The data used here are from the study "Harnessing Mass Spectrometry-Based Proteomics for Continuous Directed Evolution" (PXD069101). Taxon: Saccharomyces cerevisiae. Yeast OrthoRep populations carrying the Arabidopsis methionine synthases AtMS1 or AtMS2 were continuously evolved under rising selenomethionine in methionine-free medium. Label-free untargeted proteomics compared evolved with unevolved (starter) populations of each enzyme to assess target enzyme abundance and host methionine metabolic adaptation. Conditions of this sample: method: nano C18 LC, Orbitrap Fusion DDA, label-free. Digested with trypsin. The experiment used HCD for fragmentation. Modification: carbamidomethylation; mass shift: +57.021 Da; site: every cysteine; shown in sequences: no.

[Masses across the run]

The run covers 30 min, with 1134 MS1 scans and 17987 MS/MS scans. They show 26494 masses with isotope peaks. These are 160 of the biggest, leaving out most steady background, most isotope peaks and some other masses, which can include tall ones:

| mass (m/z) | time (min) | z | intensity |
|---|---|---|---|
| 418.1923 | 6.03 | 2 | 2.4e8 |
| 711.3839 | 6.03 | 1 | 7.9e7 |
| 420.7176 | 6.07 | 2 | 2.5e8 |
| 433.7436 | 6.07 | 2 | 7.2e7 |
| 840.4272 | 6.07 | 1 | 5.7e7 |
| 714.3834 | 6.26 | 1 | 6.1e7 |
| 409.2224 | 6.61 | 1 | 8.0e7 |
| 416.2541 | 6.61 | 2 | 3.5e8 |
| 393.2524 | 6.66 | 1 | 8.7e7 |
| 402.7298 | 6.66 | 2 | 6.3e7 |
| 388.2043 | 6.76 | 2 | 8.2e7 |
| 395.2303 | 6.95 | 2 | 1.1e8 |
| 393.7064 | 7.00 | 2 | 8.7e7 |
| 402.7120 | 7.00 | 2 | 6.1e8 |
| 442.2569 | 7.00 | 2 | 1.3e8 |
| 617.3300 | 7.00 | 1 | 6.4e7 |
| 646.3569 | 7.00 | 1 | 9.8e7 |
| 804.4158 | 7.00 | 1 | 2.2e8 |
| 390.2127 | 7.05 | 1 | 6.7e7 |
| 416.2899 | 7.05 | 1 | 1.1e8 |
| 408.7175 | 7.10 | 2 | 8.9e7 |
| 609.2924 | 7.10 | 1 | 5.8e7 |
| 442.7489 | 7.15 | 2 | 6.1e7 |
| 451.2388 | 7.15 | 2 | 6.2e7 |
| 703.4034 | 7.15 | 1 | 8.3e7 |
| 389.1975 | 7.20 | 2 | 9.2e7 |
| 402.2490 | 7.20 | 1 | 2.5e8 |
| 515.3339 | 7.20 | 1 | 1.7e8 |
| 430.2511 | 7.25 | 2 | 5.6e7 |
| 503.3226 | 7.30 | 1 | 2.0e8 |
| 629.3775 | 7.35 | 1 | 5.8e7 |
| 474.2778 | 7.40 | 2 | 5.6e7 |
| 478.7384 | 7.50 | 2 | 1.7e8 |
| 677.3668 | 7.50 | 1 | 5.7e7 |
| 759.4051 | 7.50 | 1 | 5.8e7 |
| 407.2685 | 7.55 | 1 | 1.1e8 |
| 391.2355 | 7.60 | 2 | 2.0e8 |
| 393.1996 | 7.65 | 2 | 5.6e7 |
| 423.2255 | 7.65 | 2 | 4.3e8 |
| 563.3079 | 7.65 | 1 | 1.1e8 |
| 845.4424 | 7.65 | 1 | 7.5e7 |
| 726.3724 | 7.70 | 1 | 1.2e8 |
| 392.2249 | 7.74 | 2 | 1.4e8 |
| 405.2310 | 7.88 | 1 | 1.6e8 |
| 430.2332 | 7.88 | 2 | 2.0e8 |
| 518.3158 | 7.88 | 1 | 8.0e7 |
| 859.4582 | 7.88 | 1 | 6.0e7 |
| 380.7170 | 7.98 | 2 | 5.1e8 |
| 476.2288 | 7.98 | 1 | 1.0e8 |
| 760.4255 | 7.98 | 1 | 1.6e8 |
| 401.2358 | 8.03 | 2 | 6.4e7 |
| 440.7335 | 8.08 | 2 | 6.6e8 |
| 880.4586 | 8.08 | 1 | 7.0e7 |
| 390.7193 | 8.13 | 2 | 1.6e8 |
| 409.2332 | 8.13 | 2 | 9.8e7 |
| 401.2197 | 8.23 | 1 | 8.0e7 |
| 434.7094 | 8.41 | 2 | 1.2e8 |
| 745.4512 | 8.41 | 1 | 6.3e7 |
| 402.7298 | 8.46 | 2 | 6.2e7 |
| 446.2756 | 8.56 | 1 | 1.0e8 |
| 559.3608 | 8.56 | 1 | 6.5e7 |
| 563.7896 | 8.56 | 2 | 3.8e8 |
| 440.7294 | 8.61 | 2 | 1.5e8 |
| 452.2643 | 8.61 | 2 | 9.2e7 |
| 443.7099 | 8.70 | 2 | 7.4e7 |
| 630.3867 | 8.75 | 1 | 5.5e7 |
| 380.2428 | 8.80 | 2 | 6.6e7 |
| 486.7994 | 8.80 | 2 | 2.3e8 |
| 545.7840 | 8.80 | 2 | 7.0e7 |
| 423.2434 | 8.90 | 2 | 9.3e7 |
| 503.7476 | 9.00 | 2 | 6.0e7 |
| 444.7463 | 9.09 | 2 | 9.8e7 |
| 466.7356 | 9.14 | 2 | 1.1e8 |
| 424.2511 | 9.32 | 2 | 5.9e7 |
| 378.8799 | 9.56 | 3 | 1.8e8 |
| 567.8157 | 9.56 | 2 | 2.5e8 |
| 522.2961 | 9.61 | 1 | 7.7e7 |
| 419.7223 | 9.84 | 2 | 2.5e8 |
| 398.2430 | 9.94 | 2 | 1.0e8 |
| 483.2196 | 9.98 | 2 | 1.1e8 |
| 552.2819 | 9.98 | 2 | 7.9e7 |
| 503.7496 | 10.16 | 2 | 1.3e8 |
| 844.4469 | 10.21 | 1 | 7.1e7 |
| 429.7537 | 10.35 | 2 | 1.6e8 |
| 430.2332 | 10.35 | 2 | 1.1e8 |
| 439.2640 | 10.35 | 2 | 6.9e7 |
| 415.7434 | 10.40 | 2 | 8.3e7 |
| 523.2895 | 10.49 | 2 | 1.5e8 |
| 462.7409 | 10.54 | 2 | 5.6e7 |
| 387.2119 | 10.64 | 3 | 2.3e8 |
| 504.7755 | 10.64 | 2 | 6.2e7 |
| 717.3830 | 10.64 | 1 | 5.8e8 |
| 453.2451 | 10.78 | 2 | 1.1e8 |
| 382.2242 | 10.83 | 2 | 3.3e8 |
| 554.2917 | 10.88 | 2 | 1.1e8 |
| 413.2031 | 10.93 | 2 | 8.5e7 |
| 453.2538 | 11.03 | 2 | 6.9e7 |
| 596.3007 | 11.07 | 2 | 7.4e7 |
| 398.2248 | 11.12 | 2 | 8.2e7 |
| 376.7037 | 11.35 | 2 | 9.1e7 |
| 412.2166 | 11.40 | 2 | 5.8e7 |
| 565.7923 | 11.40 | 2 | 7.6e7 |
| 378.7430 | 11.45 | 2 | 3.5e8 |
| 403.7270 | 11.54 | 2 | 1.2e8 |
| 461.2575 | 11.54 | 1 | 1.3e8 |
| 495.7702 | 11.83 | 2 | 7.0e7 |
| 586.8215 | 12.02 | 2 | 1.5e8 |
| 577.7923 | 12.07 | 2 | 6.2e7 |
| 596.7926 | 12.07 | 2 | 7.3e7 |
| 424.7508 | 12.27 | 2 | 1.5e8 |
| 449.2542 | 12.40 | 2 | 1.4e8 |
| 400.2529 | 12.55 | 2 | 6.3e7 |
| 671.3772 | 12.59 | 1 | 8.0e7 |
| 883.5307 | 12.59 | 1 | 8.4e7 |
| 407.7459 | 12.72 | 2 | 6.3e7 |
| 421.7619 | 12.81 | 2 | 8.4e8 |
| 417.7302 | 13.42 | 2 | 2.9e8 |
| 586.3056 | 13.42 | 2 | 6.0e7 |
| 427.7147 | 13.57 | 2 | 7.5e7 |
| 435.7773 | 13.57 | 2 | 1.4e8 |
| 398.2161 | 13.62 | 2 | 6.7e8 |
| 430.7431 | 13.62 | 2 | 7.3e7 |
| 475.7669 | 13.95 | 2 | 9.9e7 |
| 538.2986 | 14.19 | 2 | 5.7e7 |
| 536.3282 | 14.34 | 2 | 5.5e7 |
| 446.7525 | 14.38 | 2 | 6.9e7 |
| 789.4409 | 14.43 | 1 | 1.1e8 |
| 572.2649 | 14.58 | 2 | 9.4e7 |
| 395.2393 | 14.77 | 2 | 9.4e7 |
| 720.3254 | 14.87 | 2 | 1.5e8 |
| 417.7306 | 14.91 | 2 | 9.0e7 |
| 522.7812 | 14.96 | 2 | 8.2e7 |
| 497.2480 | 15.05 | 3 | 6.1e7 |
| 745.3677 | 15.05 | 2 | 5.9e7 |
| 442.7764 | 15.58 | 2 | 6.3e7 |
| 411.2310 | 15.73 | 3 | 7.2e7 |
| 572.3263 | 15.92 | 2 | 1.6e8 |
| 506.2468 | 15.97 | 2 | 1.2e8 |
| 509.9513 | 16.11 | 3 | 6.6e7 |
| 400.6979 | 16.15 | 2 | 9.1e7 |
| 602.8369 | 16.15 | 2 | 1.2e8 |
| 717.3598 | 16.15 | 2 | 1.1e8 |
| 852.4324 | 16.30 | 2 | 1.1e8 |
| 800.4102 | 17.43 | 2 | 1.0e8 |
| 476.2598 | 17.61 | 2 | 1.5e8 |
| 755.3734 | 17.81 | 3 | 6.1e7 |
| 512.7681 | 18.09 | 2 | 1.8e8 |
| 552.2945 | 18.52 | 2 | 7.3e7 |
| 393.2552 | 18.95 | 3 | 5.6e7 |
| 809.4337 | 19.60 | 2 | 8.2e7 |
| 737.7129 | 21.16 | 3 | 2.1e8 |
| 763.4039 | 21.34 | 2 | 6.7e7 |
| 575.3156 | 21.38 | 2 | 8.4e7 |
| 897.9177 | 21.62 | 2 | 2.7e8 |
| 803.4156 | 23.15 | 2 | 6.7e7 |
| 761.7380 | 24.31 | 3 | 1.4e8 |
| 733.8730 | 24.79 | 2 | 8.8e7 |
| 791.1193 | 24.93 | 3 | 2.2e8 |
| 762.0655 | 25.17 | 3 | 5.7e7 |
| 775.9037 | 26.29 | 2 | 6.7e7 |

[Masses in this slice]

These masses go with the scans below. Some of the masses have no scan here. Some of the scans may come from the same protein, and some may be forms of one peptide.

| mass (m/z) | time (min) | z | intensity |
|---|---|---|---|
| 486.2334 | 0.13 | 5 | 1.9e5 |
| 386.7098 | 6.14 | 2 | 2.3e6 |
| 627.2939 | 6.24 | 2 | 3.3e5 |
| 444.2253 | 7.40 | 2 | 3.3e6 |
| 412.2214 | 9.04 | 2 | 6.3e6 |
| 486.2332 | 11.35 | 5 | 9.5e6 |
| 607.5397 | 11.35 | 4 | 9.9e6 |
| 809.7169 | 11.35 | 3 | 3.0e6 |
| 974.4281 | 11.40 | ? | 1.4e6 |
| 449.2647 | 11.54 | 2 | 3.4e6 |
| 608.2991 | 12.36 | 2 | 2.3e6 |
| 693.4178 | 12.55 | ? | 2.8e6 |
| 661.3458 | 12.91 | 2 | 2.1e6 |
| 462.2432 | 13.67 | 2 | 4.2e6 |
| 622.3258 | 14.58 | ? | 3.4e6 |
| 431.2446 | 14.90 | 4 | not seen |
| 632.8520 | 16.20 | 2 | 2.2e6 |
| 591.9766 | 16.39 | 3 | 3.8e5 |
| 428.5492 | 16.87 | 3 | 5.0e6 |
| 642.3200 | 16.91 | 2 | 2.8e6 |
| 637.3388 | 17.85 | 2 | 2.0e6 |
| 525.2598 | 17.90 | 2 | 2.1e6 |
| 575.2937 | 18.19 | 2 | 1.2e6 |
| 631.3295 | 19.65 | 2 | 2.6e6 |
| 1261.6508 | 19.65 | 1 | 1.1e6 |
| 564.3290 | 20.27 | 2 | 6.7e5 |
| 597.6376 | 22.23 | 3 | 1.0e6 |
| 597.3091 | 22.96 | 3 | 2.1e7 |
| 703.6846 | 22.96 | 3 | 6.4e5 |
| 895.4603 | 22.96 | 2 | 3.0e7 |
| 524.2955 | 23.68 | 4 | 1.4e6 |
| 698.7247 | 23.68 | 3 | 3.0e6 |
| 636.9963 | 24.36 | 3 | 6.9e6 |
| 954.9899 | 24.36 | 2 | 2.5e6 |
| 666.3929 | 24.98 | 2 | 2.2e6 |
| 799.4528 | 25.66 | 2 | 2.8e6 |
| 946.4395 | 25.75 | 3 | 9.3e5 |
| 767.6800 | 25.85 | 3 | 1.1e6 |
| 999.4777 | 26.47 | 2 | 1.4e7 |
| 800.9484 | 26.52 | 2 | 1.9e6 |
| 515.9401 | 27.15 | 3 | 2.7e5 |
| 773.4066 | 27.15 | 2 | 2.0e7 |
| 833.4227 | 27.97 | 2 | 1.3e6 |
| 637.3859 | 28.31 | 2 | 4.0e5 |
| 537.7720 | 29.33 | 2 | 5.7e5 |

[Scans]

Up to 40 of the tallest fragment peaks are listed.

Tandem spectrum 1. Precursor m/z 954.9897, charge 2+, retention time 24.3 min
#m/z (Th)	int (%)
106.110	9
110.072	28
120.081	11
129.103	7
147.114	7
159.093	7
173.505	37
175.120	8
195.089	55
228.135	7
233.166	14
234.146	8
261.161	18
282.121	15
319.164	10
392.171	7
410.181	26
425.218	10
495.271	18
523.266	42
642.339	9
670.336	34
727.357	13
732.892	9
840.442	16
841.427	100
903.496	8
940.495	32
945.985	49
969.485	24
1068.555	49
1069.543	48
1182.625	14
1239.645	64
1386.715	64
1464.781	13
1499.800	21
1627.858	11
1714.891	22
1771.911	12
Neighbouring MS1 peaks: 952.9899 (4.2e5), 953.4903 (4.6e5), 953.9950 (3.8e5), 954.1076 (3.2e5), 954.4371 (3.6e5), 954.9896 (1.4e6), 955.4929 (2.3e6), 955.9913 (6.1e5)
Hits:
  HGSQLFGLEVPGYVYSR	0.99
Protein: Homocysteine/cysteine synthase (MET17, P06106)
Annotation: 110.072 immonium H; 120.081 immonium F; 175.120 y1; 195.089 b2; 233.166 int LF-CO; 261.161 int LF; 282.121 b3; 392.171 b4-H2O; 410.181 b4; 425.218 y3; 495.271 a5; 523.266 b5; 642.339 a6; 670.336 b6; 727.357 b7; 840.442 b8; 841.427 y7; 940.495 y8; 945.985 prec-H2O++; 969.485 b9; 1068.555 b10; 1069.543 y9; 1182.625 y10; 1239.645 y11; 1386.715 y12; 1499.800 y13; 1627.858 y14; 1714.891 y15; 1771.911 y16

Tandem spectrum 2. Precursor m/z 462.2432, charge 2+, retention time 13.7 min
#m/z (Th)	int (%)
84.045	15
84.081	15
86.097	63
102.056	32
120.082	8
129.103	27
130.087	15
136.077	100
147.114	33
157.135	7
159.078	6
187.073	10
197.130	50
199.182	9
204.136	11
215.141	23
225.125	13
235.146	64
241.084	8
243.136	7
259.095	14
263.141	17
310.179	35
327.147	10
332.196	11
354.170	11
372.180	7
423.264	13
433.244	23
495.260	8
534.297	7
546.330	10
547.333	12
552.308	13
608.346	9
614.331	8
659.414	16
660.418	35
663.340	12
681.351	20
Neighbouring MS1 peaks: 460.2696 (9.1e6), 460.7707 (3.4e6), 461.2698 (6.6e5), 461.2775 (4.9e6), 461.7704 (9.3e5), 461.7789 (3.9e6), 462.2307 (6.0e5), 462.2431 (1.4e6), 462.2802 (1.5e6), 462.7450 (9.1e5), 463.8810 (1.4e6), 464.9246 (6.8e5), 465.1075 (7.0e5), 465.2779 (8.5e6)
Hits:
  ELEELYK	0.99
Protein: Glutathione peroxidase-like peroxiredoxin 2 (GPX2, P38143)
Annotation: 84.045 immonium E-H2O; 84.081 immonium K-NH3; 86.097 immonium L/I; 102.056 a1; 129.103 y1-H2O; 130.087 y1-NH3; 136.077 immonium Y; 147.114 y1; 215.141 a2; 225.125 b2-H2O; 241.084 int EE-H2O; 243.136 b2; 259.095 int EE; 310.179 y2; 354.170 b3-H2O; 372.180 b3; 423.264 y3; 534.297 y4-H2O; 552.308 y4; 663.340 y5-H2O; 681.351 y5
Likely also present: YVLITGAGK (2+, m/z 461.28): 204.136 y2; 263.141 b2; 332.196 y4; 433.244 y5; 546.330 y6; 659.414 y7

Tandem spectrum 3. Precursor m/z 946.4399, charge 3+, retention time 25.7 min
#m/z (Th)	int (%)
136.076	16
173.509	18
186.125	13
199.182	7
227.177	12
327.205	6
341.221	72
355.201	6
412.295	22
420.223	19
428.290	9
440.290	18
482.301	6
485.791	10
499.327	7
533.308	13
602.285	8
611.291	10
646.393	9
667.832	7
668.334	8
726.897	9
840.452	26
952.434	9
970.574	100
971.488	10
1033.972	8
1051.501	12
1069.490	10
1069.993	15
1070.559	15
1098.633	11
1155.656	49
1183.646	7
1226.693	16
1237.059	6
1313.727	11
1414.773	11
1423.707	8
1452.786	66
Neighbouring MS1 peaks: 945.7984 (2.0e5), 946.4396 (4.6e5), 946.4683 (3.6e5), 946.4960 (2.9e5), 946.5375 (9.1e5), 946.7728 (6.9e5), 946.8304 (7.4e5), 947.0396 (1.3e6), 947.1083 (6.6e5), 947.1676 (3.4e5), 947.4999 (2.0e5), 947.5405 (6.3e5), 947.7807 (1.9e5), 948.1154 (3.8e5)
Hits:
  FPQFSQPAEGYHGTIYNEAYGNLAY	0.40
  something else	0.60
Protein: Homocysteine/cysteine synthase (MET17, P06106), if the peptide is right
Annotation: 136.076 immonium Y; 1033.972 b18++; 1069.490 b19++; 1069.993 b19++ 13C

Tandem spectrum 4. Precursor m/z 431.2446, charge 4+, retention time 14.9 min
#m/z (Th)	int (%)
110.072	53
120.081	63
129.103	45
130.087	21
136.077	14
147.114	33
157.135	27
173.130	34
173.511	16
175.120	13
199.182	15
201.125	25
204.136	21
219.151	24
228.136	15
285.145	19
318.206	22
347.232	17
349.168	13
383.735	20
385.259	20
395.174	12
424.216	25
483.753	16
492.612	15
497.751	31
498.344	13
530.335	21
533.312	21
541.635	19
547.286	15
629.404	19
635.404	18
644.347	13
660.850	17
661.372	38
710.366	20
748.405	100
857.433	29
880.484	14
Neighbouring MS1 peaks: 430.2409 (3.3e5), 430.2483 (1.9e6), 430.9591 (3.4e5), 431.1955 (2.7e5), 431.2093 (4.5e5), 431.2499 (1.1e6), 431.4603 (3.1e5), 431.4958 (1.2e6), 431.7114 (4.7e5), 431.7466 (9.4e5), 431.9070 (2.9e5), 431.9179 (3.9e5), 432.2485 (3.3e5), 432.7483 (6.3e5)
Hits:
  VFNARPDGVHVINVGK	0.99
Protein: Small ribosomal subunit protein uS2B (RPS0B, P46654) (or a close relative)
Annotation: 110.072 immonium H; 120.081 immonium F; 129.103 y1-H2O; 130.087 y1-NH3; 147.114 y1; 204.136 y2; 219.151 a2; 383.735 y7++; 492.612 y14+++; 530.335 y5; 541.635 y15+++; 547.286 b10++; 629.404 y6; 857.433 b8

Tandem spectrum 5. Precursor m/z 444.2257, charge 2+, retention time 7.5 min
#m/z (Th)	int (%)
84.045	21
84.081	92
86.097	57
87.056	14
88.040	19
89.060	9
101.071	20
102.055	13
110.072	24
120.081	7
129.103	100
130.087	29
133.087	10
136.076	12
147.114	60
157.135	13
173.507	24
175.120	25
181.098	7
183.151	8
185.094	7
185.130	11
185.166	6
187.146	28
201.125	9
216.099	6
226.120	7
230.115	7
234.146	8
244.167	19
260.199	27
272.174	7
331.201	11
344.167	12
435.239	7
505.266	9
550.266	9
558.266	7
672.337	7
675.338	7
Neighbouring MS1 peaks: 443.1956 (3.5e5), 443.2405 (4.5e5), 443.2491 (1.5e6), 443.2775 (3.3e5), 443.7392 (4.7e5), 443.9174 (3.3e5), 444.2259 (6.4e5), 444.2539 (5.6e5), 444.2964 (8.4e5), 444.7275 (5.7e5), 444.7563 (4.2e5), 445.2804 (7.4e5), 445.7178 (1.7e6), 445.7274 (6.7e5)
Hits:
  ISHDYPR	0.85
  something else	0.15
Protein: 4-nitrophenylphosphatase (PHO13, P19881)
Annotation: 86.097 immonium L/I; 88.040 immonium D; 110.072 immonium H; 136.076 immonium Y; 175.120 y1; 201.125 b2; 272.174 y2; 344.167 y5++; 435.239 y3; 550.266 y4

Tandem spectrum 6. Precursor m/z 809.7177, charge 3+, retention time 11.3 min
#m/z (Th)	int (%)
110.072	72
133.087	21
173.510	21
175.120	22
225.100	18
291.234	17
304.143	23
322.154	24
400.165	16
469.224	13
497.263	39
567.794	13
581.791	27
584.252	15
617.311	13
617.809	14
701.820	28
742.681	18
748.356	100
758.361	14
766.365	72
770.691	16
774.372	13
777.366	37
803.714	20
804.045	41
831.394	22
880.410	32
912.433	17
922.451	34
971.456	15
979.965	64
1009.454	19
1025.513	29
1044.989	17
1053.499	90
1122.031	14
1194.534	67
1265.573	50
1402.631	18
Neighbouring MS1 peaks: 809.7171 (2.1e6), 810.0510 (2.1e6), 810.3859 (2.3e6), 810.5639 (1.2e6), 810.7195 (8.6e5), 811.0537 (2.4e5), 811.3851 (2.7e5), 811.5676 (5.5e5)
Hits:
  PSHFDTVQLHAGQENPGDNAHR	0.99
Protein: Homocysteine/cysteine synthase (MET17, P06106)
Annotation: 110.072 immonium H; 175.120 y1; 225.100 int SH; 304.143 b3-H2O; 322.154 b3; 400.165 int HFD; 469.224 b4; 497.263 y4; 581.791 b10++; 584.252 b5; 617.311 b11++; 617.809 b11++ 13C; 701.820 y13++; 748.356 y7-H2O; 758.361 y14++; 766.365 y7; 774.372 b14++; 777.366 y21+++; 803.714 prec-H2O+++; 804.045 prec-NH3+++; 831.394 b15++; 880.410 y8; 912.433 b8; 922.451 y17++; 971.456 y18-NH3++; 979.965 y18++; 1009.454 y9; 1025.513 b9; 1044.989 y19-NH3++; 1053.499 y19++; 1122.031 y20++; 1194.534 y11; 1265.573 y12; 1402.631 y13

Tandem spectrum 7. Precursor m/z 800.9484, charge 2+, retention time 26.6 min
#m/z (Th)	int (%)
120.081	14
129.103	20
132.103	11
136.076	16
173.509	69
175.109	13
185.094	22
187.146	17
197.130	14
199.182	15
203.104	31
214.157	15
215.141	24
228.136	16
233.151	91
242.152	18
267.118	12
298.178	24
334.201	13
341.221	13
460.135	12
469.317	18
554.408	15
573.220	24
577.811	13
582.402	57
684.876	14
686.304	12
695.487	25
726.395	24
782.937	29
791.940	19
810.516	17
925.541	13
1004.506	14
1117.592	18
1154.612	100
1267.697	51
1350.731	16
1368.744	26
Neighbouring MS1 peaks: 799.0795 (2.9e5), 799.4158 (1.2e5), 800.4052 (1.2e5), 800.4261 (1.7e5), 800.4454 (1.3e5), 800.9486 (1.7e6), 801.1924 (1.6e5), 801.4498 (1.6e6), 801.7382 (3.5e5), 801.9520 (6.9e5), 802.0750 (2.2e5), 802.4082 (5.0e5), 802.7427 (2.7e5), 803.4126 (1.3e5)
Hits:
  KLNLILDDGGDLTTL	0.99
Protein: Adenosylhomocysteinase (SAH1, P39954)
Annotation: 132.103 y1; 175.109 int TT-CO; 185.094 int TT-H2O; 203.104 int TT; 215.141 y2-H2O; 228.136 int LN; 233.151 y2; 334.201 y3; 341.221 int LNL; 469.317 b4; 554.408 a5; 577.811 b11++; 582.402 b5; 684.876 b13++; 695.487 b6; 726.395 b14-H2O++; 791.940 prec-H2O++; 810.516 b7; 925.541 b8; 1154.612 b11; 1267.697 b12; 1350.731 b13-H2O; 1368.744 b13

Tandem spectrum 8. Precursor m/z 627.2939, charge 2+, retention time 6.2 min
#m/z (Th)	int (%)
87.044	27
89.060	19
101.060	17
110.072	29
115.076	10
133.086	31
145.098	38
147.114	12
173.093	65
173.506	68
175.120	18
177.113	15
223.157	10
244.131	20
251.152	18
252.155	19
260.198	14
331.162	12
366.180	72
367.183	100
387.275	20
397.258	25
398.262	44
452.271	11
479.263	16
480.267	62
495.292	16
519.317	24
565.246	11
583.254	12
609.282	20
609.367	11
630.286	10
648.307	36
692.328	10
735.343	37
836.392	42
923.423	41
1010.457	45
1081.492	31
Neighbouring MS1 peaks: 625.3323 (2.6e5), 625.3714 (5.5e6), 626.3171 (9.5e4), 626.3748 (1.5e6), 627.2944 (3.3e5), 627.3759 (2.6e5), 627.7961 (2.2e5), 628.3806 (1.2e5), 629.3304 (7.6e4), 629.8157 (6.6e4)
Hits:
  TAASSTSSSNANR	0.99
Protein: RNA-binding protein SRO9 (SRO9, P25567)
Annotation: 145.098 a2; 173.093 b2; 175.120 y1; 244.131 b3; 331.162 b4; 648.307 y6; 735.343 y7; 836.392 y8; 923.423 y9; 1010.457 y10; 1081.492 y11

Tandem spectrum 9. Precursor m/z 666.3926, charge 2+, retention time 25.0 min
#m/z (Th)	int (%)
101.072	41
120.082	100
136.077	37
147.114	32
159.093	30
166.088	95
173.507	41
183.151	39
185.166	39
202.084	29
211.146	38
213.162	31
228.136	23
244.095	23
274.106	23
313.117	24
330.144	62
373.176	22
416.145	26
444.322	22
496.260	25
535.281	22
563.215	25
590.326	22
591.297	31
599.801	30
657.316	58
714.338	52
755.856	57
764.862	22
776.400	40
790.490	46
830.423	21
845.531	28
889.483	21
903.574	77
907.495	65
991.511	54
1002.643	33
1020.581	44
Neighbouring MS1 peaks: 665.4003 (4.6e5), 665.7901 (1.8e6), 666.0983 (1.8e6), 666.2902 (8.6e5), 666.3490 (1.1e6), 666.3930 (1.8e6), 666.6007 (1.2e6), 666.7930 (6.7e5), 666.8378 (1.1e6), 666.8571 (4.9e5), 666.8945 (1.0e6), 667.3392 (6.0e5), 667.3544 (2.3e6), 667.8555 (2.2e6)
Hits:
  SNQVLAQIALFK	0.85
  something else	0.15
Protein: Adenosylhomocysteinase (SAH1, P39954)
Annotation: 101.072 immonium Q; 120.082 immonium F; 147.114 y1; 202.084 b2; 313.117 b3-NH3; 330.144 b3; 790.490 y7; 903.574 y8; 1002.643 y9

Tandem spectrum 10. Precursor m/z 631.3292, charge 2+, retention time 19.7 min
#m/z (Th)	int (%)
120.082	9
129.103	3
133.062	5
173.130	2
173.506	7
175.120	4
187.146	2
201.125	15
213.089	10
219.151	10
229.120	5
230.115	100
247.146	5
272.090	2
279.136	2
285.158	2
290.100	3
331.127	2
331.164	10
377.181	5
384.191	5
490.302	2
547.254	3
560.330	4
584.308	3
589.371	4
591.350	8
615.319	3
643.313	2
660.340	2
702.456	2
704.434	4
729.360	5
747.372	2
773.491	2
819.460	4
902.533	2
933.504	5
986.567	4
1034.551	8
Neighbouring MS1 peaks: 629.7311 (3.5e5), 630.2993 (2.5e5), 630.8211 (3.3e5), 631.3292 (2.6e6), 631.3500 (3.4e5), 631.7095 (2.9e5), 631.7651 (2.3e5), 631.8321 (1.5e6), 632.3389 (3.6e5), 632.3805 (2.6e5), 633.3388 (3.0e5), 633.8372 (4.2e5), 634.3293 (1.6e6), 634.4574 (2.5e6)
Hits:
  FVENGISIATPN	0.99
Protein: Homoserine dehydrogenase (HOM6, P31116)
Annotation: 120.082 immonium F; 133.062 y1; 173.130 int IS-CO; 201.125 int IS; 213.089 y2-NH3; 219.151 a2; 229.120 int VE; 230.115 y2; 247.146 b2; 285.158 int NGI; 331.164 y3; 384.191 y4-H2O; 547.254 b5; 584.308 y6-H2O; 643.313 b6-NH3; 660.340 b6; 729.360 b7-H2O; 747.372 b7

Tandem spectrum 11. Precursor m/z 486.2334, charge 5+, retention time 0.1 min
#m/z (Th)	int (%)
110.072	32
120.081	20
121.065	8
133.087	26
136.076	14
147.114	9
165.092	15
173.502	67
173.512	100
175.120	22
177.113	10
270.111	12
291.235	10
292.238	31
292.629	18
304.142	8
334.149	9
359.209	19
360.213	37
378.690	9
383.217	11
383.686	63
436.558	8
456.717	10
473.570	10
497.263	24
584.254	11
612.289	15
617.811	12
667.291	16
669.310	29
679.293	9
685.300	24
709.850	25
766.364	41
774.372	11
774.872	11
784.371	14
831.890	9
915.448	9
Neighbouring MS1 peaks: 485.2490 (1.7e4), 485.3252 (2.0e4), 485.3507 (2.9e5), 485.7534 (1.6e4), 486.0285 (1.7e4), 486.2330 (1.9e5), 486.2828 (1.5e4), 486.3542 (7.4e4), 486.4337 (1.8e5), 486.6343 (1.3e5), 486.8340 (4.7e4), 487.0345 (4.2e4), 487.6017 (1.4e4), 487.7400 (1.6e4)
Same neutral mass as scan 6, at another charge, but 11 min earlier. The peaks in common include that scan's b5, b14++, y1, y4 and y7.
Hits:
  PSHFDTVQLHAGQENPGDNAHR	0.99
Protein: Homocysteine/cysteine synthase (MET17, P06106)
Annotation: 110.072 immonium H; 120.081 immonium F; 175.120 y1; 270.111 int PGD; 292.629 b5++; 304.142 b3-H2O; 334.149 b6-H2O++; 383.217 y3; 383.686 y7++; 456.717 b8++; 473.570 b13+++; 497.263 y4; 584.254 b5; 612.289 y5; 667.291 b6-H2O; 669.310 y6; 685.300 b6; 709.850 b13++; 766.364 y7; 774.372 b14++; 774.872 b14++ 13C; 784.371 b7

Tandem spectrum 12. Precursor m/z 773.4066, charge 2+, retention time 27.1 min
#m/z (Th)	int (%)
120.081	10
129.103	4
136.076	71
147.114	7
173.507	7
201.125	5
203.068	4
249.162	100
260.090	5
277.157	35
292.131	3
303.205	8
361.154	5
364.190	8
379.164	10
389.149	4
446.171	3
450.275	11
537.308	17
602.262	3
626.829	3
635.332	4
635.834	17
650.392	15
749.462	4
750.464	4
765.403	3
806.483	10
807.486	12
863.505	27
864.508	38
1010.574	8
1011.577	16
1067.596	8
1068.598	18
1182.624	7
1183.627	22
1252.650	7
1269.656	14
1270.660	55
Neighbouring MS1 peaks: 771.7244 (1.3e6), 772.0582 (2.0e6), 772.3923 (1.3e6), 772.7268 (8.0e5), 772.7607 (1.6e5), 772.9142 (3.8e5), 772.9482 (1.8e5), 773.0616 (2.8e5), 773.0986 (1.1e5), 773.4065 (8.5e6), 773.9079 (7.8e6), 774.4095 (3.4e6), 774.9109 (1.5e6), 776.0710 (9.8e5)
Hits:
  YLSN(deam)GFGGVLSFGVK	0.98
Protein: Homocysteine/cysteine synthase (MET17, P06106)
Annotation: 120.081 immonium F; 129.103 y1-H2O; 136.076 immonium Y; 147.114 y1; 201.125 int LS; 203.068 int SN(deam); 249.162 a2; 260.090 int SN(deam)G; 277.157 b2; 292.131 int SFG; 303.205 y3; 364.190 b3; 450.275 y4; 537.308 y5; 635.332 y13++; 650.392 y6; 749.462 y7; 806.483 y8; 863.505 y9; 1010.574 y10; 1067.596 y11; 1182.624 y12; 1269.656 y13

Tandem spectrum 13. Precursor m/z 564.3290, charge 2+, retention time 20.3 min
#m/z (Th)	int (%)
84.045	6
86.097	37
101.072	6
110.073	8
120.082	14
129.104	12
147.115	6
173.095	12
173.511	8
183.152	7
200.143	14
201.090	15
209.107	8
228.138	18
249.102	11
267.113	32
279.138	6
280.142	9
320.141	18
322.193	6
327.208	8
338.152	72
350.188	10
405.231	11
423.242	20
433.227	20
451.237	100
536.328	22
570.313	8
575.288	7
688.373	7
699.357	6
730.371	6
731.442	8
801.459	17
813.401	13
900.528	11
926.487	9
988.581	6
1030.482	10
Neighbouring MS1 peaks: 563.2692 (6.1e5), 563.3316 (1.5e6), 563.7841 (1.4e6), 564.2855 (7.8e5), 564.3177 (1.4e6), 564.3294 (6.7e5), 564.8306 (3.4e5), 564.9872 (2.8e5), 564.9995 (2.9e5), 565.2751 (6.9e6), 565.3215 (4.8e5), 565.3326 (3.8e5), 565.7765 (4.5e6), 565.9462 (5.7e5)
Hits:
  NLVLLAEAER	0.80
  something else	0.20
Protein: Homoserine dehydrogenase (HOM6, P31116), if the peptide is right
Annotation: 84.045 immonium E-H2O; 86.097 immonium L/I; 200.143 a2; 228.138 b2; 279.138 y5-H2O++; 327.208 b3; 575.288 y5; 688.373 y6; 801.459 y7; 900.528 y8

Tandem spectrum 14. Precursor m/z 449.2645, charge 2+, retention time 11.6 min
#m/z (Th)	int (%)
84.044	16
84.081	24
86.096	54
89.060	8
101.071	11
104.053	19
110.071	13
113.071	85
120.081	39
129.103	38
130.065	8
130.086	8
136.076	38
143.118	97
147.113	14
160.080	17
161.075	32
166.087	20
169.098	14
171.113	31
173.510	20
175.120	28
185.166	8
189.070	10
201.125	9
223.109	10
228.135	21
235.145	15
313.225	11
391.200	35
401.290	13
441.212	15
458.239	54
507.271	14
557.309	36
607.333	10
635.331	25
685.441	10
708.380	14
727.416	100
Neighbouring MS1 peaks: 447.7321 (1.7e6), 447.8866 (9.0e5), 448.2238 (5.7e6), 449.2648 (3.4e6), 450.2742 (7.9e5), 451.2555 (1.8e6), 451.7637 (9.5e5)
Hits:
  AVGIVPGER	0.99
Protein: IMP-specific 5'-nucleotidase 1 (ISN1, Q99312)
Annotation: 84.044 immonium E-H2O; 86.096 immonium L/I; 143.118 a2; 171.113 b2; 175.120 y1; 228.135 b3; 441.212 y4-NH3; 458.239 y4; 557.309 y5; 727.416 y7

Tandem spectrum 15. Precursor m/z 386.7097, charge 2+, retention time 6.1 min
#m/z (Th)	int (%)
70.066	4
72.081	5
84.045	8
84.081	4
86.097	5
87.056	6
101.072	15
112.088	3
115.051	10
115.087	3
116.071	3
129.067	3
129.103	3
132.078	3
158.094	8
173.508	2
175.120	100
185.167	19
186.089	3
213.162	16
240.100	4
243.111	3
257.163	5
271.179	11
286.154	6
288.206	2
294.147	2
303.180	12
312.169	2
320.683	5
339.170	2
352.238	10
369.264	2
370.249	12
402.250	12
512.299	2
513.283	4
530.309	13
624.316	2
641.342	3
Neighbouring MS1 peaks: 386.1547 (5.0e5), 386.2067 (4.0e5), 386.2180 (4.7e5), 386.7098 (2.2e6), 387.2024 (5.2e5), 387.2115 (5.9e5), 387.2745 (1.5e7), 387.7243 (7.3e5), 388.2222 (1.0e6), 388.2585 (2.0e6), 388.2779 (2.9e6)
Hits:
  GGQQVQR	0.99
Protein: V-type proton ATPase subunit D (VMA8, P32610)
Annotation: 72.081 immonium V; 84.045 immonium Q-NH3; 87.056 a2; 101.072 immonium Q; 112.088 immonium R-NH3; 115.051 b2; 158.094 y1-NH3; 175.120 y1; 186.089 int GQ; 243.111 b3; 286.154 y2-NH3; 303.180 y2; 402.250 y3; 512.299 y4-H2O; 513.283 y4-NH3; 530.309 y4; 641.342 y5-NH3

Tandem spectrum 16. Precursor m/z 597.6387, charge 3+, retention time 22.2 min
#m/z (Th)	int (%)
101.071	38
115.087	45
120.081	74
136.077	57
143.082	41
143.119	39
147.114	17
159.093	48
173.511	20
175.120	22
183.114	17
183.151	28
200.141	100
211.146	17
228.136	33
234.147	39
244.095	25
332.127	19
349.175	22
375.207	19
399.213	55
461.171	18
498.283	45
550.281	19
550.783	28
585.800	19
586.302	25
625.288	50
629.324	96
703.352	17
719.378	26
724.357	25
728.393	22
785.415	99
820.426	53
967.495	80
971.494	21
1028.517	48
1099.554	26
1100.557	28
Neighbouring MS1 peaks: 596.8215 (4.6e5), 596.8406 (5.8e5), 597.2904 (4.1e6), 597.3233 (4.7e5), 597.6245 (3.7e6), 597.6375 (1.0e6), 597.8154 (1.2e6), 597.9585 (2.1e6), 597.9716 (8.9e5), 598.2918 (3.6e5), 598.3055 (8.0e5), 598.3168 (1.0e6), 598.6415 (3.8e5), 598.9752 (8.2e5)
Hits:
  AVPIYATTSYVFEN(deam)SK	0.80
  something else	0.20
Protein: Homocysteine/cysteine synthase (MET17, P06106), if the peptide is right
Annotation: 120.081 immonium F; 136.077 immonium Y; 143.119 a2; 147.114 y1; 234.147 y2; 349.175 y3; 625.288 y5; 724.357 y6

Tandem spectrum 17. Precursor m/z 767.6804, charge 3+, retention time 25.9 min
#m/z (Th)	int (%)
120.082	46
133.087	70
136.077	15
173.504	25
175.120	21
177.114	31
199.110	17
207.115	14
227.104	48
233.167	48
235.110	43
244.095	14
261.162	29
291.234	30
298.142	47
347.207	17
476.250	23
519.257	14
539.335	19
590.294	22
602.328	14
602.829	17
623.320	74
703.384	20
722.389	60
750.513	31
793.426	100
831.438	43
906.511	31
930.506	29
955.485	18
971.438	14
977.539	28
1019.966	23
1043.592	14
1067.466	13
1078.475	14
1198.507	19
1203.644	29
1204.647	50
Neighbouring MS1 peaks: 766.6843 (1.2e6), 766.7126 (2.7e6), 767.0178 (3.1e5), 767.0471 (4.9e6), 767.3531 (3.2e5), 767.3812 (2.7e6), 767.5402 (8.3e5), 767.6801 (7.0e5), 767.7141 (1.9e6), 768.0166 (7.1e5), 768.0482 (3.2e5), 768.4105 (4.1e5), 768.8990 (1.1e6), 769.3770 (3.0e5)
Hits:
  DFPSYLSGHVMWDMQTGSSR	0.90
Protein: Nuclear and cytoplasmic polyadenylated RNA-binding protein PUB1 (PUB1, P32588)
Annotation: 120.082 immonium F; 136.077 immonium Y; 175.120 y1; 235.110 a2; 971.438 y17++; 1019.966 y18++; 1067.466 y9; 1198.507 y10
Likely also present: SFEELVQLASQER (2+, m/z 768.39): 519.257 y4; 590.294 y5; 703.384 y6; 831.438 y7; 930.506 y8; 1043.592 y9

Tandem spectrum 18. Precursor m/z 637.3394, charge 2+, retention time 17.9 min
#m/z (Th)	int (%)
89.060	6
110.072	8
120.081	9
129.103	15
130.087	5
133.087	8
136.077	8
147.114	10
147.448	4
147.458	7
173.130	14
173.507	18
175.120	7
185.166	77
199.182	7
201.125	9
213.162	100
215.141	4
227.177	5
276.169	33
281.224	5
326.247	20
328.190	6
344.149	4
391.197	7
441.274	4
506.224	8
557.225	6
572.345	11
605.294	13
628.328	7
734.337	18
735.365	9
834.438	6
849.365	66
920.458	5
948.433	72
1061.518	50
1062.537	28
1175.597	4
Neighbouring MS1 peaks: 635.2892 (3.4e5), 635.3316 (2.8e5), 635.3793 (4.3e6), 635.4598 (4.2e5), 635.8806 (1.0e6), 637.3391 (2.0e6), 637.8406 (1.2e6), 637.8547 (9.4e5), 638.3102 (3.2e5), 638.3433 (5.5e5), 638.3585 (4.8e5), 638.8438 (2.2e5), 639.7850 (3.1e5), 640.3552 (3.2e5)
Hits:
  VLIVDEVDDTR	0.99
Protein: Hypoxanthine-guanine phosphoribosyltransferase (HPT1, Q04178) (or a close relative)
Annotation: 175.120 y1; 185.166 a2; 199.182 int LI-CO; 213.162 b2; 227.177 int LI; 276.169 y2; 326.247 b3; 328.190 int IVD; 344.149 int VDE; 391.197 y3; 441.274 int LIVD; 506.224 y4; 605.294 y5; 734.337 y6; 849.365 y7; 948.433 y8; 1061.518 y9

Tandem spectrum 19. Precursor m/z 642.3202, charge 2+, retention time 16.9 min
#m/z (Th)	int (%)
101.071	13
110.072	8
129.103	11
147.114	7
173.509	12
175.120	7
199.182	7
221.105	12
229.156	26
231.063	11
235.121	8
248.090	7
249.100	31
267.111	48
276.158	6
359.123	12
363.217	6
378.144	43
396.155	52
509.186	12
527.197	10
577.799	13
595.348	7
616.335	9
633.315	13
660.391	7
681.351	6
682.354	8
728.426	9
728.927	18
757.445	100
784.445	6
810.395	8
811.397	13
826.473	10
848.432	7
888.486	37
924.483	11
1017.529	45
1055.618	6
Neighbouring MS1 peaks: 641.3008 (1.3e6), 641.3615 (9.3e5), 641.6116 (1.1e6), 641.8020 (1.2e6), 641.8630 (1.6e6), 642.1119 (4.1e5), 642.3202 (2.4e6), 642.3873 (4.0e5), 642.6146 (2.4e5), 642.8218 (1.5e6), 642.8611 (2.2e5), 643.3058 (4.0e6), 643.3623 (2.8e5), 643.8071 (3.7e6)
Hits:
  EHEMPGLMAIR	0.99
Protein: Adenosylhomocysteinase (SAH1, P39954)
Annotation: 110.072 immonium H; 175.120 y1; 249.100 b2-H2O; 267.111 b2; 378.144 b3-H2O; 396.155 b3; 509.186 b4-H2O; 527.197 b4; 577.799 y10++; 633.315 prec-H2O++; 660.391 y6; 757.445 y7; 888.486 y8; 1017.529 y9

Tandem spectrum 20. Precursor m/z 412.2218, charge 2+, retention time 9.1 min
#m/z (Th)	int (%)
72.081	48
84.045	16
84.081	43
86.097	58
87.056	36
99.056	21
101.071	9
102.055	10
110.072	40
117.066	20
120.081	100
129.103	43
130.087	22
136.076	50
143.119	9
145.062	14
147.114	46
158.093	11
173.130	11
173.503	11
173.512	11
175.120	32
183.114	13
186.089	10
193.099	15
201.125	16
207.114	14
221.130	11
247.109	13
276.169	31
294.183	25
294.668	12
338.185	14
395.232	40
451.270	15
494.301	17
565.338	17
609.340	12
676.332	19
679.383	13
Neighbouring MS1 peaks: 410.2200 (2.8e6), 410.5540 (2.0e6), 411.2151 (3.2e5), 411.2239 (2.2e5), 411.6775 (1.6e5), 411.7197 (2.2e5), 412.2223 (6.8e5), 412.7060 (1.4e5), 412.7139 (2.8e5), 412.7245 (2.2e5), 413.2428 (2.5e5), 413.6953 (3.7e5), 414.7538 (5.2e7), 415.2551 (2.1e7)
Hits:
  GSNAVTFK	0.99
Protein: Triosephosphate isomerase (TPI1, P00942)
Annotation: 72.081 immonium V; 84.081 immonium K-NH3; 87.056 immonium N; 117.066 a2; 120.081 immonium F; 129.103 y1-H2O; 130.087 y1-NH3; 145.062 b2; 147.114 y1; 294.183 y2; 395.232 y3; 494.301 y4; 565.338 y5; 679.383 y6

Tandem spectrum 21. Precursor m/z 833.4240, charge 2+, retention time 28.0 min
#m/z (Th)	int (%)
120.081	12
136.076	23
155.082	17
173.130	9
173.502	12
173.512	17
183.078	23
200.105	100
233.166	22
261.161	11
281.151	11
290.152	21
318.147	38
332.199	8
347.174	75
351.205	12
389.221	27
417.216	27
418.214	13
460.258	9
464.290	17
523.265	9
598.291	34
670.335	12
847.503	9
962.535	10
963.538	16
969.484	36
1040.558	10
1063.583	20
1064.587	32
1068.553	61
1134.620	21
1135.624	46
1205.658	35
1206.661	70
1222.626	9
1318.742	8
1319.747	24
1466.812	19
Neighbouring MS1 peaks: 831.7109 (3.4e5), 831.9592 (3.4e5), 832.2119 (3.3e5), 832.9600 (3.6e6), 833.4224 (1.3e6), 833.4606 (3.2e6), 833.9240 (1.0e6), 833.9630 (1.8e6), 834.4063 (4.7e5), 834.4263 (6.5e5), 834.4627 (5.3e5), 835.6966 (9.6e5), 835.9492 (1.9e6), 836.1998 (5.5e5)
Against scan 1, this peptide measures about 243.13 Da lighter. Recurring here: that scan's b5, b6, b9 and b10. Shifted by that mass: that scan's y7 to 598.291 (y5 here).
Hits:
  HGSQLFGLEVPGYVY	0.90
Protein: Homocysteine/cysteine synthase (MET17, P06106)
Annotation: 120.081 immonium F; 136.076 immonium Y; 281.151 y2; 318.147 int PGY; 389.221 int QLF; 417.216 int VPGY; 523.265 b5; 598.291 y5; 670.335 b6; 969.484 b9; 1040.558 a10; 1068.553 b10; 1222.626 b12

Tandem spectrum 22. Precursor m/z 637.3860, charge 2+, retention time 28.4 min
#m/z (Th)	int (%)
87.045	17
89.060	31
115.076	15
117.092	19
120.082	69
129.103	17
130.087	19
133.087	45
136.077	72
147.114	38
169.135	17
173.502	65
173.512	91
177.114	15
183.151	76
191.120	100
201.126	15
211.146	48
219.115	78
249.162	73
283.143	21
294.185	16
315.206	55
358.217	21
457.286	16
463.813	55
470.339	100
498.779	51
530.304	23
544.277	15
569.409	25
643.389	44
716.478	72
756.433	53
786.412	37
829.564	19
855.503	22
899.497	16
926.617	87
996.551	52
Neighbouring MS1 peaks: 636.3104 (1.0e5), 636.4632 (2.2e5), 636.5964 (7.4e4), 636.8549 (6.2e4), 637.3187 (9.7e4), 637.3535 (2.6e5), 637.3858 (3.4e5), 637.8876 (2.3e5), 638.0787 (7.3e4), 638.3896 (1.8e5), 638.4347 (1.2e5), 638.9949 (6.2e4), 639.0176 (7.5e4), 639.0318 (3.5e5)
Hits:
  AFEPIFVPLIK	0.99
Protein: Uroporphyrinogen-III synthase (HEM4, P06174)
Annotation: 120.082 immonium F; 129.103 y1-H2O; 130.087 y1-NH3; 147.114 y1; 183.151 int PI-CO; 191.120 a2; 211.146 int PI; 219.115 b2; 358.217 int PIF; 457.286 int PIFV; 463.813 y8++; 470.339 y4; 569.409 y5; 716.478 y6; 829.564 y7; 926.617 y8

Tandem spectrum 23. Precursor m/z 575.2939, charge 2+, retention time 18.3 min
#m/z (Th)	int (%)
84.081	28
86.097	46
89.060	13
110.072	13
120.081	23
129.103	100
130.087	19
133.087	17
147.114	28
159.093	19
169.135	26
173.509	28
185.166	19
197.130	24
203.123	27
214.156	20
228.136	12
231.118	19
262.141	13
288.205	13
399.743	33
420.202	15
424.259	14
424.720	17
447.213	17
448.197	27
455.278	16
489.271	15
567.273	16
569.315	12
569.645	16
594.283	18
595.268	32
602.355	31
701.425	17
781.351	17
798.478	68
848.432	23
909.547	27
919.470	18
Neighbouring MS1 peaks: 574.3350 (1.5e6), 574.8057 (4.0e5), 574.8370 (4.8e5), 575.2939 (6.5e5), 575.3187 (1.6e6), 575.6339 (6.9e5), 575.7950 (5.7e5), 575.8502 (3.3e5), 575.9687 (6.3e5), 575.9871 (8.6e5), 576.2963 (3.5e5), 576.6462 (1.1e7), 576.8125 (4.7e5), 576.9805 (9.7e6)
Hits:
  MVAPSFNDIR	0.90
Protein: IMP-specific 5'-nucleotidase 1 (ISN1, Q99312)
Annotation: 86.097 immonium L/I; 120.081 immonium F; 203.123 a2; 231.118 b2; 288.205 y2; 424.720 y7++; 848.432 y7; 919.470 y8

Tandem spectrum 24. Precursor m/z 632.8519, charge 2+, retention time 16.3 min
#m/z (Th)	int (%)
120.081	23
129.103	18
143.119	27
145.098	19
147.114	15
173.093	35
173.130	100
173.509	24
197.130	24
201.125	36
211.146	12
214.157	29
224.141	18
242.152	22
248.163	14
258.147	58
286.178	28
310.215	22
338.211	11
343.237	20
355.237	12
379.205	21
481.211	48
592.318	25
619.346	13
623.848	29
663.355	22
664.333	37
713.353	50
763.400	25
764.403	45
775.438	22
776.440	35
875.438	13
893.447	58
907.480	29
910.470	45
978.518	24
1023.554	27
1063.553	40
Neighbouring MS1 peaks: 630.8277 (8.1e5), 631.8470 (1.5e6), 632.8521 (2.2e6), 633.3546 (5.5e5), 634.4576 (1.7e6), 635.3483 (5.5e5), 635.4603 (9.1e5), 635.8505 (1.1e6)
Hits:
  QLIFVTNNSTK	0.99
Protein: 4-nitrophenylphosphatase (PHO13, P19881)
Annotation: 120.081 immonium F; 129.103 y1-H2O; 147.114 y1; 214.157 a2; 224.141 b2-H2O; 242.152 b2; 248.163 y2; 338.211 b3-NH3; 355.237 b3; 623.848 prec-H2O++; 664.333 y6; 763.400 y7; 893.447 y8-NH3; 910.470 y8; 1023.554 y9

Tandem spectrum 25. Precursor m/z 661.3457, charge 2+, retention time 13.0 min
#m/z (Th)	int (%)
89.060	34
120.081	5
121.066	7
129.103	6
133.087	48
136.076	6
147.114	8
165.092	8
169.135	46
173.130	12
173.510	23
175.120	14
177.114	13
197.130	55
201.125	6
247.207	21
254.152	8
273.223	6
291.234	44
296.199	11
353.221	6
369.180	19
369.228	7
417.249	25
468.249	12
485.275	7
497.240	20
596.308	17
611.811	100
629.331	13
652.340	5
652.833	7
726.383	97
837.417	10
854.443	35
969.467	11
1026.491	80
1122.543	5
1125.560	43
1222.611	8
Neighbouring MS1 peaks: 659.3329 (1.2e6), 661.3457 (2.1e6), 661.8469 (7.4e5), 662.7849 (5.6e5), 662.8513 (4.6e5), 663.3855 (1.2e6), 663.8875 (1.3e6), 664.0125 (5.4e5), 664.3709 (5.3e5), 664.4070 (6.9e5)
Hits:
  VPVGDQPPDIER	0.99
Protein: Vacuolar protein sorting-associated protein 1 (VPS1, P21576)
Annotation: 169.135 a2; 175.120 y1; 197.130 b2; 254.152 int PVG; 296.199 b3; 353.221 b4; 369.180 int PVGD; 417.249 y3; 468.249 b5; 497.240 int PVGDQ; 596.308 b6; 611.811 y11++; 629.331 y5; 652.340 prec-H2O++; 652.833 prec-NH3++; 726.383 y6; 837.417 y7-NH3; 854.443 y7; 969.467 y8; 1026.491 y9; 1125.560 y10; 1222.611 y11

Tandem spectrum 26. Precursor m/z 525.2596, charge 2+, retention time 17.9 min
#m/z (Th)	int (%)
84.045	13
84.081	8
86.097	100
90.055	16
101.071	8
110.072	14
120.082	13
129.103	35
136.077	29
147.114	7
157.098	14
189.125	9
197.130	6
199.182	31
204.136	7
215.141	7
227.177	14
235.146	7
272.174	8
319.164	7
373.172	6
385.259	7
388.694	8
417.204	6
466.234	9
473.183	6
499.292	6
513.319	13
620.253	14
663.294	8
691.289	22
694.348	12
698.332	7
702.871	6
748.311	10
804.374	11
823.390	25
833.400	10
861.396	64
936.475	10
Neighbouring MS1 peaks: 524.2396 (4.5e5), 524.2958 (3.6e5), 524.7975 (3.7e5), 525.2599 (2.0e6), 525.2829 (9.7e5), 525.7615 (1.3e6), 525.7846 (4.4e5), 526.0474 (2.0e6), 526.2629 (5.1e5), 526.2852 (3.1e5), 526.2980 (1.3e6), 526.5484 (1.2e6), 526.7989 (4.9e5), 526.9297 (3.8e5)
Hits:
  YGDHFAIGVA	0.99
Protein: Methylenetetrahydrofolate reductase 2 (MET13, P53128)
Annotation: 86.097 immonium L/I; 90.055 y1; 110.072 immonium H; 120.082 immonium F; 129.103 int GV-CO; 136.077 immonium Y; 157.098 int GV; 189.125 y2; 473.183 b4; 620.253 b5; 663.294 a6; 691.289 b6; 804.374 b7; 833.400 a8; 861.396 b8

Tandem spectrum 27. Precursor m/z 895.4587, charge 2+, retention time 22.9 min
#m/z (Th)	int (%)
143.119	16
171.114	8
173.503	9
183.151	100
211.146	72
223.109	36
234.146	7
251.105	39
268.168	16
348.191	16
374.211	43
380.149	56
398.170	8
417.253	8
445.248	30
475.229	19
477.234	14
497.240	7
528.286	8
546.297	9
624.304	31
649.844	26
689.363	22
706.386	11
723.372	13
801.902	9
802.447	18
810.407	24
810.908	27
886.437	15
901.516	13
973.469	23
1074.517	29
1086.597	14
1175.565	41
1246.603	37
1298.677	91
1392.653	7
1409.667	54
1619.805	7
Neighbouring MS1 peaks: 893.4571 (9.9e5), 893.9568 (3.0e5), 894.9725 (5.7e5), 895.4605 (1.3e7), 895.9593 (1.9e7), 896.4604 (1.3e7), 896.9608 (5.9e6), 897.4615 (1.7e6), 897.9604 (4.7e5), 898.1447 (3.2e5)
Hits:
  AVPIYATTSYVFENSK	0.99
Protein: Homocysteine/cysteine synthase (MET17, P06106)
Annotation: 143.119 a2; 171.114 b2; 234.146 y2; 268.168 b3; 348.191 y3; 374.211 int PIY; 445.248 int PIYA; 477.234 y4; 497.240 int SYVF; 546.297 int PIYAT; 624.304 y5; 723.372 y6; 810.407 y14++; 810.908 y14++ 13C; 886.437 y7; 973.469 y8; 1074.517 y9; 1175.565 y10; 1246.603 y11; 1392.653 y12-NH3; 1409.667 y12; 1619.805 y14

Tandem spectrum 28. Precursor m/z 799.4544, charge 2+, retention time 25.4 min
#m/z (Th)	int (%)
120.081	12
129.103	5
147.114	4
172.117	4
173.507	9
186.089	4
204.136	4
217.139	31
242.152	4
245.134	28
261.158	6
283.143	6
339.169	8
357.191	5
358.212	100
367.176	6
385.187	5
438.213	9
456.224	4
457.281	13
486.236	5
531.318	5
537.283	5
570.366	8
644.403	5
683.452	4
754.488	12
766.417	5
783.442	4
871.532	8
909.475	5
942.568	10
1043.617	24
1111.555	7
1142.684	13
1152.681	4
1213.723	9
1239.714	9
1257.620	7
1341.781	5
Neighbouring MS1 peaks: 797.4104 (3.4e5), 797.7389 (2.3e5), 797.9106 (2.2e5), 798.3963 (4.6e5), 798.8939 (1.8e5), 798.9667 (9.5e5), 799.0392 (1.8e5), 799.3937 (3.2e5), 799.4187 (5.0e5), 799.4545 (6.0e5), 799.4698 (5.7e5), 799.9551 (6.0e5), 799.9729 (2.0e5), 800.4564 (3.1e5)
Hits:
  GAGAGAAVTAAGVLGDVIK	0.99
Protein: Homoserine dehydrogenase (HOM6, P31116)
Annotation: 129.103 y1-H2O; 147.114 y1; 186.089 b3; 242.152 int AAV; 357.191 a6; 367.176 b6-H2O; 385.187 b6; 438.213 b7-H2O; 456.224 b7; 531.318 y5; 537.283 b8-H2O; 644.403 y6; 871.532 y9; 942.568 y10; 1043.617 y11; 1142.684 y12; 1213.723 y13; 1341.781 y15

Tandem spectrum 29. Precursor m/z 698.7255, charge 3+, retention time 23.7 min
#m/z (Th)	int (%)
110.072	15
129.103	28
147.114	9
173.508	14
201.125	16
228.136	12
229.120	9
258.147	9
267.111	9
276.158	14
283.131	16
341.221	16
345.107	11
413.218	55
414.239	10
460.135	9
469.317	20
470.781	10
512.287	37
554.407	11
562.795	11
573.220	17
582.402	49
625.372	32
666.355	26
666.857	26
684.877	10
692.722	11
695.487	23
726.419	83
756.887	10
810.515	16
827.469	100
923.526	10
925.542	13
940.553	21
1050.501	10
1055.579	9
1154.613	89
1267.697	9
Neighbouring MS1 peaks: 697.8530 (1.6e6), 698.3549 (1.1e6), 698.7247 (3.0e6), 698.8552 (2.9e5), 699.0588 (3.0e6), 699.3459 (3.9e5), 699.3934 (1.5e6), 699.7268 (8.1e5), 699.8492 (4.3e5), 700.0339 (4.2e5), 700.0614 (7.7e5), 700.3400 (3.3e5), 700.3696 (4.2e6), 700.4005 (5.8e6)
Against scan 7, the neutral mass is about 493.27 Da heavier. The peaks in common include scan 7's b4, b5, b6, b7, b8, b11, b12 and b13++. Shifted by that mass: scan 7's y1 to 625.372 (y5 here), y2 to 726.419 (y6 here), y3 to 827.469 (y7 here).
Hits:
  KLNLILDDGGDLTTLVHEK	0.99
Protein: Adenosylhomocysteinase (SAH1, P39954)
Annotation: 110.072 immonium H; 129.103 y1-H2O; 147.114 y1; 201.125 int LD-CO; 228.136 int LN; 229.120 int LD; 258.147 y2-H2O; 267.111 int HE; 276.158 y2; 341.221 int LNL; 345.107 int DDGG; 413.218 y3; 414.239 y7++; 469.317 b4; 470.781 y8++; 512.287 y4; 554.407 a5; 582.402 b5; 625.372 y5; 684.877 b13++; 692.722 prec-H2O+++; 695.487 b6; 726.419 y6; 756.887 y14++; 810.515 b7; 827.469 y7; 923.526 y8-NH3; 925.542 b8; 940.553 y8; 1055.579 y9; 1154.613 b11; 1267.697 b12

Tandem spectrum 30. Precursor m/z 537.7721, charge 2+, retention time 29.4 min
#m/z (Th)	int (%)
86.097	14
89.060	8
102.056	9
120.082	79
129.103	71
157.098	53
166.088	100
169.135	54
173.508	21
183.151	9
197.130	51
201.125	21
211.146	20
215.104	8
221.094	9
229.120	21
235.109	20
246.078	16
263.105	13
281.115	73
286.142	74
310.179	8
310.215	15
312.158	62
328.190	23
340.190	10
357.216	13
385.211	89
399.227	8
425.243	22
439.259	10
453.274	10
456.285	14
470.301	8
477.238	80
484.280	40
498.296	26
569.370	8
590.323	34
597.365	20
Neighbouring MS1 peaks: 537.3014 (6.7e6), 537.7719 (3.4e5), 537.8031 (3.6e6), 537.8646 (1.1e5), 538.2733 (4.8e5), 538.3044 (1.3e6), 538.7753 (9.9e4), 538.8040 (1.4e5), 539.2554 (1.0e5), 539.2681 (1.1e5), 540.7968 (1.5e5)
Hits: no reliable match

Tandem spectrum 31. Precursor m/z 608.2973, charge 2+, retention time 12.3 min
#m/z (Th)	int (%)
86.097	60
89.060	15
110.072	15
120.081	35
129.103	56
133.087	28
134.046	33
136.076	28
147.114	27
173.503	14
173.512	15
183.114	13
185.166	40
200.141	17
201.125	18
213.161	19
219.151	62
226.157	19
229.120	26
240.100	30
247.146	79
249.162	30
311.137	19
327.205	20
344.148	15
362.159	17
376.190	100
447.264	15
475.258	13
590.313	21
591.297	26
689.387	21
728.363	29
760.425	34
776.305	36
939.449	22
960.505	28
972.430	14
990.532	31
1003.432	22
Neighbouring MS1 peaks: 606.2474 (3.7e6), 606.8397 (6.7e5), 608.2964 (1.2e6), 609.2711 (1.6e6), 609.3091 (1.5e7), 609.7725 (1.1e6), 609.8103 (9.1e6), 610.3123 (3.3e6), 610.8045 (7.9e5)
Hits:
  LVNLGCATGHSS	0.75
  something else	0.25
Protein: Adenosylhomocysteinase (SAH1, P39954), if the peptide is right
Annotation: 86.097 immonium L/I; 110.072 immonium H; 185.166 a2; 213.161 b2; 327.205 b3; 776.305 y8; 1003.432 y10

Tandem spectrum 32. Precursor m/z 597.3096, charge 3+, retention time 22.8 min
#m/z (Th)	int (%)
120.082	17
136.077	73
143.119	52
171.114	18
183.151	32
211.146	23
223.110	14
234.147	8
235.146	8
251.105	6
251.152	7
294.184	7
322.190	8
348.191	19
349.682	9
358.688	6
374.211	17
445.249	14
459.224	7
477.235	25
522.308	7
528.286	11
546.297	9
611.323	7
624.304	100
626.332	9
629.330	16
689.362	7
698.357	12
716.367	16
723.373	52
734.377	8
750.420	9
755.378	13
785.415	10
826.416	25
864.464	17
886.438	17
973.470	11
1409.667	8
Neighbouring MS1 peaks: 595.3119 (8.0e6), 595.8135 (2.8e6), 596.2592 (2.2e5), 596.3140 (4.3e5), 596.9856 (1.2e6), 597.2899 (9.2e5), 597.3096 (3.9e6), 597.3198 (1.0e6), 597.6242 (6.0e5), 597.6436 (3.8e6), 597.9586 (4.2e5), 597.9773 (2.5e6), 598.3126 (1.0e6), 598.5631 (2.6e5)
The same neutral mass as scan 27, in a different charge state and at about the same time. The peaks in common include that scan's y2, y3, y4, y5, y6, y7, y8 and y12.
Hits:
  AVPIYATTSYVFENSK	0.99
Protein: Homocysteine/cysteine synthase (MET17, P06106)
Annotation: 120.082 immonium F; 136.077 immonium Y; 143.119 a2; 171.114 b2; 183.151 int PI-CO; 211.146 int PI; 223.110 int SY-CO; 234.147 y2; 251.105 int SY; 348.191 y3; 374.211 int PIY; 445.249 int PIYA; 459.224 y4-H2O; 477.235 y4; 546.297 int PIYAT; 624.304 y5; 723.373 y6; 886.438 y7; 973.470 y8; 1409.667 y12

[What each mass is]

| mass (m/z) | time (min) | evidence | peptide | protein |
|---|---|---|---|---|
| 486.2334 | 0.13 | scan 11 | PSHFDTVQLHAGQENPGDNAHR | MET17 |
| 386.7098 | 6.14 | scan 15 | GGQQVQR | VMA8 |
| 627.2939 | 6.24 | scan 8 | TAASSTSSSNANR | SRO9 |
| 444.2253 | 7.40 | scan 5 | ISHDYPR | PHO13 |
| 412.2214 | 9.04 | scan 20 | GSNAVTFK | TPI1 |
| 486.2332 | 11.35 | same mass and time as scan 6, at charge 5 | PSHFDTVQLHAGQENPGDNAHR | MET17 |
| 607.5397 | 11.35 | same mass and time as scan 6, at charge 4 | PSHFDTVQLHAGQENPGDNAHR | MET17 |
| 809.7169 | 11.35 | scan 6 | PSHFDTVQLHAGQENPGDNAHR | MET17 |
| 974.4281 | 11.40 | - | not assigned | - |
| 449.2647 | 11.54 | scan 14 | AVGIVPGER | ISN1 |
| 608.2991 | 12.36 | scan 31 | LVNLGCATGHSS (uncertain) | SAH1, if the peptide is right |
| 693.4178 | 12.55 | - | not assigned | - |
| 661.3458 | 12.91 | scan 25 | VPVGDQPPDIER | VPS1 |
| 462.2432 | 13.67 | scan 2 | ELEELYK | GPX2 |
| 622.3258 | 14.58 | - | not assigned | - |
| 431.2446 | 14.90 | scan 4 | VFNARPDGVHVINVGK | RPS0B (or a close relative) |
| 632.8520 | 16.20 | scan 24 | QLIFVTNNSTK | PHO13 |
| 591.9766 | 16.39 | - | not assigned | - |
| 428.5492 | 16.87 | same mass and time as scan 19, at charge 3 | EHEMPGLMAIR | SAH1 |
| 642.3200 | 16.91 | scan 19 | EHEMPGLMAIR | SAH1 |
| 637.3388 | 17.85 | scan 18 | VLIVDEVDDTR | HPT1 (or a close relative) |
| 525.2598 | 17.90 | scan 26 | YGDHFAIGVA | MET13 |
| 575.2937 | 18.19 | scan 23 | MVAPSFNDIR | ISN1 |
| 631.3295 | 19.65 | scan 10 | FVENGISIATPN | HOM6 |
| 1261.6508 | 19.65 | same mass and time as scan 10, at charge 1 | FVENGISIATPN | HOM6 |
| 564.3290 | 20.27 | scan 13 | NLVLLAEAER (uncertain) | HOM6, if the peptide is right |
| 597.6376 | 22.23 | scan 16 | AVPIYATTSYVFEN(deam)SK (uncertain) | MET17, if the peptide is right |
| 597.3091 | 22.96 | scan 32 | AVPIYATTSYVFENSK | MET17 |
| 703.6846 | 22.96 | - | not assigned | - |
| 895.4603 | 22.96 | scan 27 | AVPIYATTSYVFENSK | MET17 |
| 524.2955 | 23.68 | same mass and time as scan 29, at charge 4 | KLNLILDDGGDLTTLVHEK | SAH1 |
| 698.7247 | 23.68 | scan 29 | KLNLILDDGGDLTTLVHEK | SAH1 |
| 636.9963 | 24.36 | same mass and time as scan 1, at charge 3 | HGSQLFGLEVPGYVYSR | MET17 |
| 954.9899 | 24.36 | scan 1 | HGSQLFGLEVPGYVYSR | MET17 |
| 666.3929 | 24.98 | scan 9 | SNQVLAQIALFK | SAH1 |
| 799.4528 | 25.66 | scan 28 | GAGAGAAVTAAGVLGDVIK | HOM6 |
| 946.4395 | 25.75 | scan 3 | FPQFSQPAEGYHGTIYNEAYGNLAY (only a guess) | MET17, if the peptide is right |
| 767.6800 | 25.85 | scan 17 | DFPSYLSGHVMWDMQTGSSR | PUB1 |
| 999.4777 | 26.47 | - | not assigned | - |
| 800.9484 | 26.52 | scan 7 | KLNLILDDGGDLTTL | SAH1 |
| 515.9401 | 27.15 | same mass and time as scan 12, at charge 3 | YLSN(deam)GFGGVLSFGVK | MET17 |
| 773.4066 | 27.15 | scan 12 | YLSN(deam)GFGGVLSFGVK | MET17 |
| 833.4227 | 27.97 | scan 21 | HGSQLFGLEVPGYVY | MET17 |
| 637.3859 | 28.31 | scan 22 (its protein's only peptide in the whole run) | AFEPIFVPLIK | HEM4 (rests on one peptide) |
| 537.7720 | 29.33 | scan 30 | not assigned | - |

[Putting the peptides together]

- Scans 1, 6, 11, 12, 21, 27 and 32: 5 peptides of Homocysteine/cysteine synthase (MET17, P06106). These scans cover residues 2-23, 26-58 and 336-350 of its 444 residues. Scans 3 and 16 may belong here too.
- Scans 5 and 24: 2 peptides of 4-nitrophenylphosphatase (PHO13, P19881). These scans cover residues 58-68 and 287-293 of its 312 residues.
- Scans 7, 9, 19 and 29: 4 peptides of Adenosylhomocysteinase (SAH1, P39954). These scans cover residues 27-37, 127-145 and 366-377 of its 449 residues. Scan 31 may belong here too.
- Scans 10 and 28: 2 peptides of Homoserine dehydrogenase (HOM6, P31116). These scans cover residues 105-116 and 336-354 of its 359 residues. Scan 13 may belong here too.
- Scans 14 and 23: 2 peptides of IMP-specific 5'-nucleotidase 1 (ISN1, Q99312). These scans cover residues 134-143 and 320-328 of its 450 residues.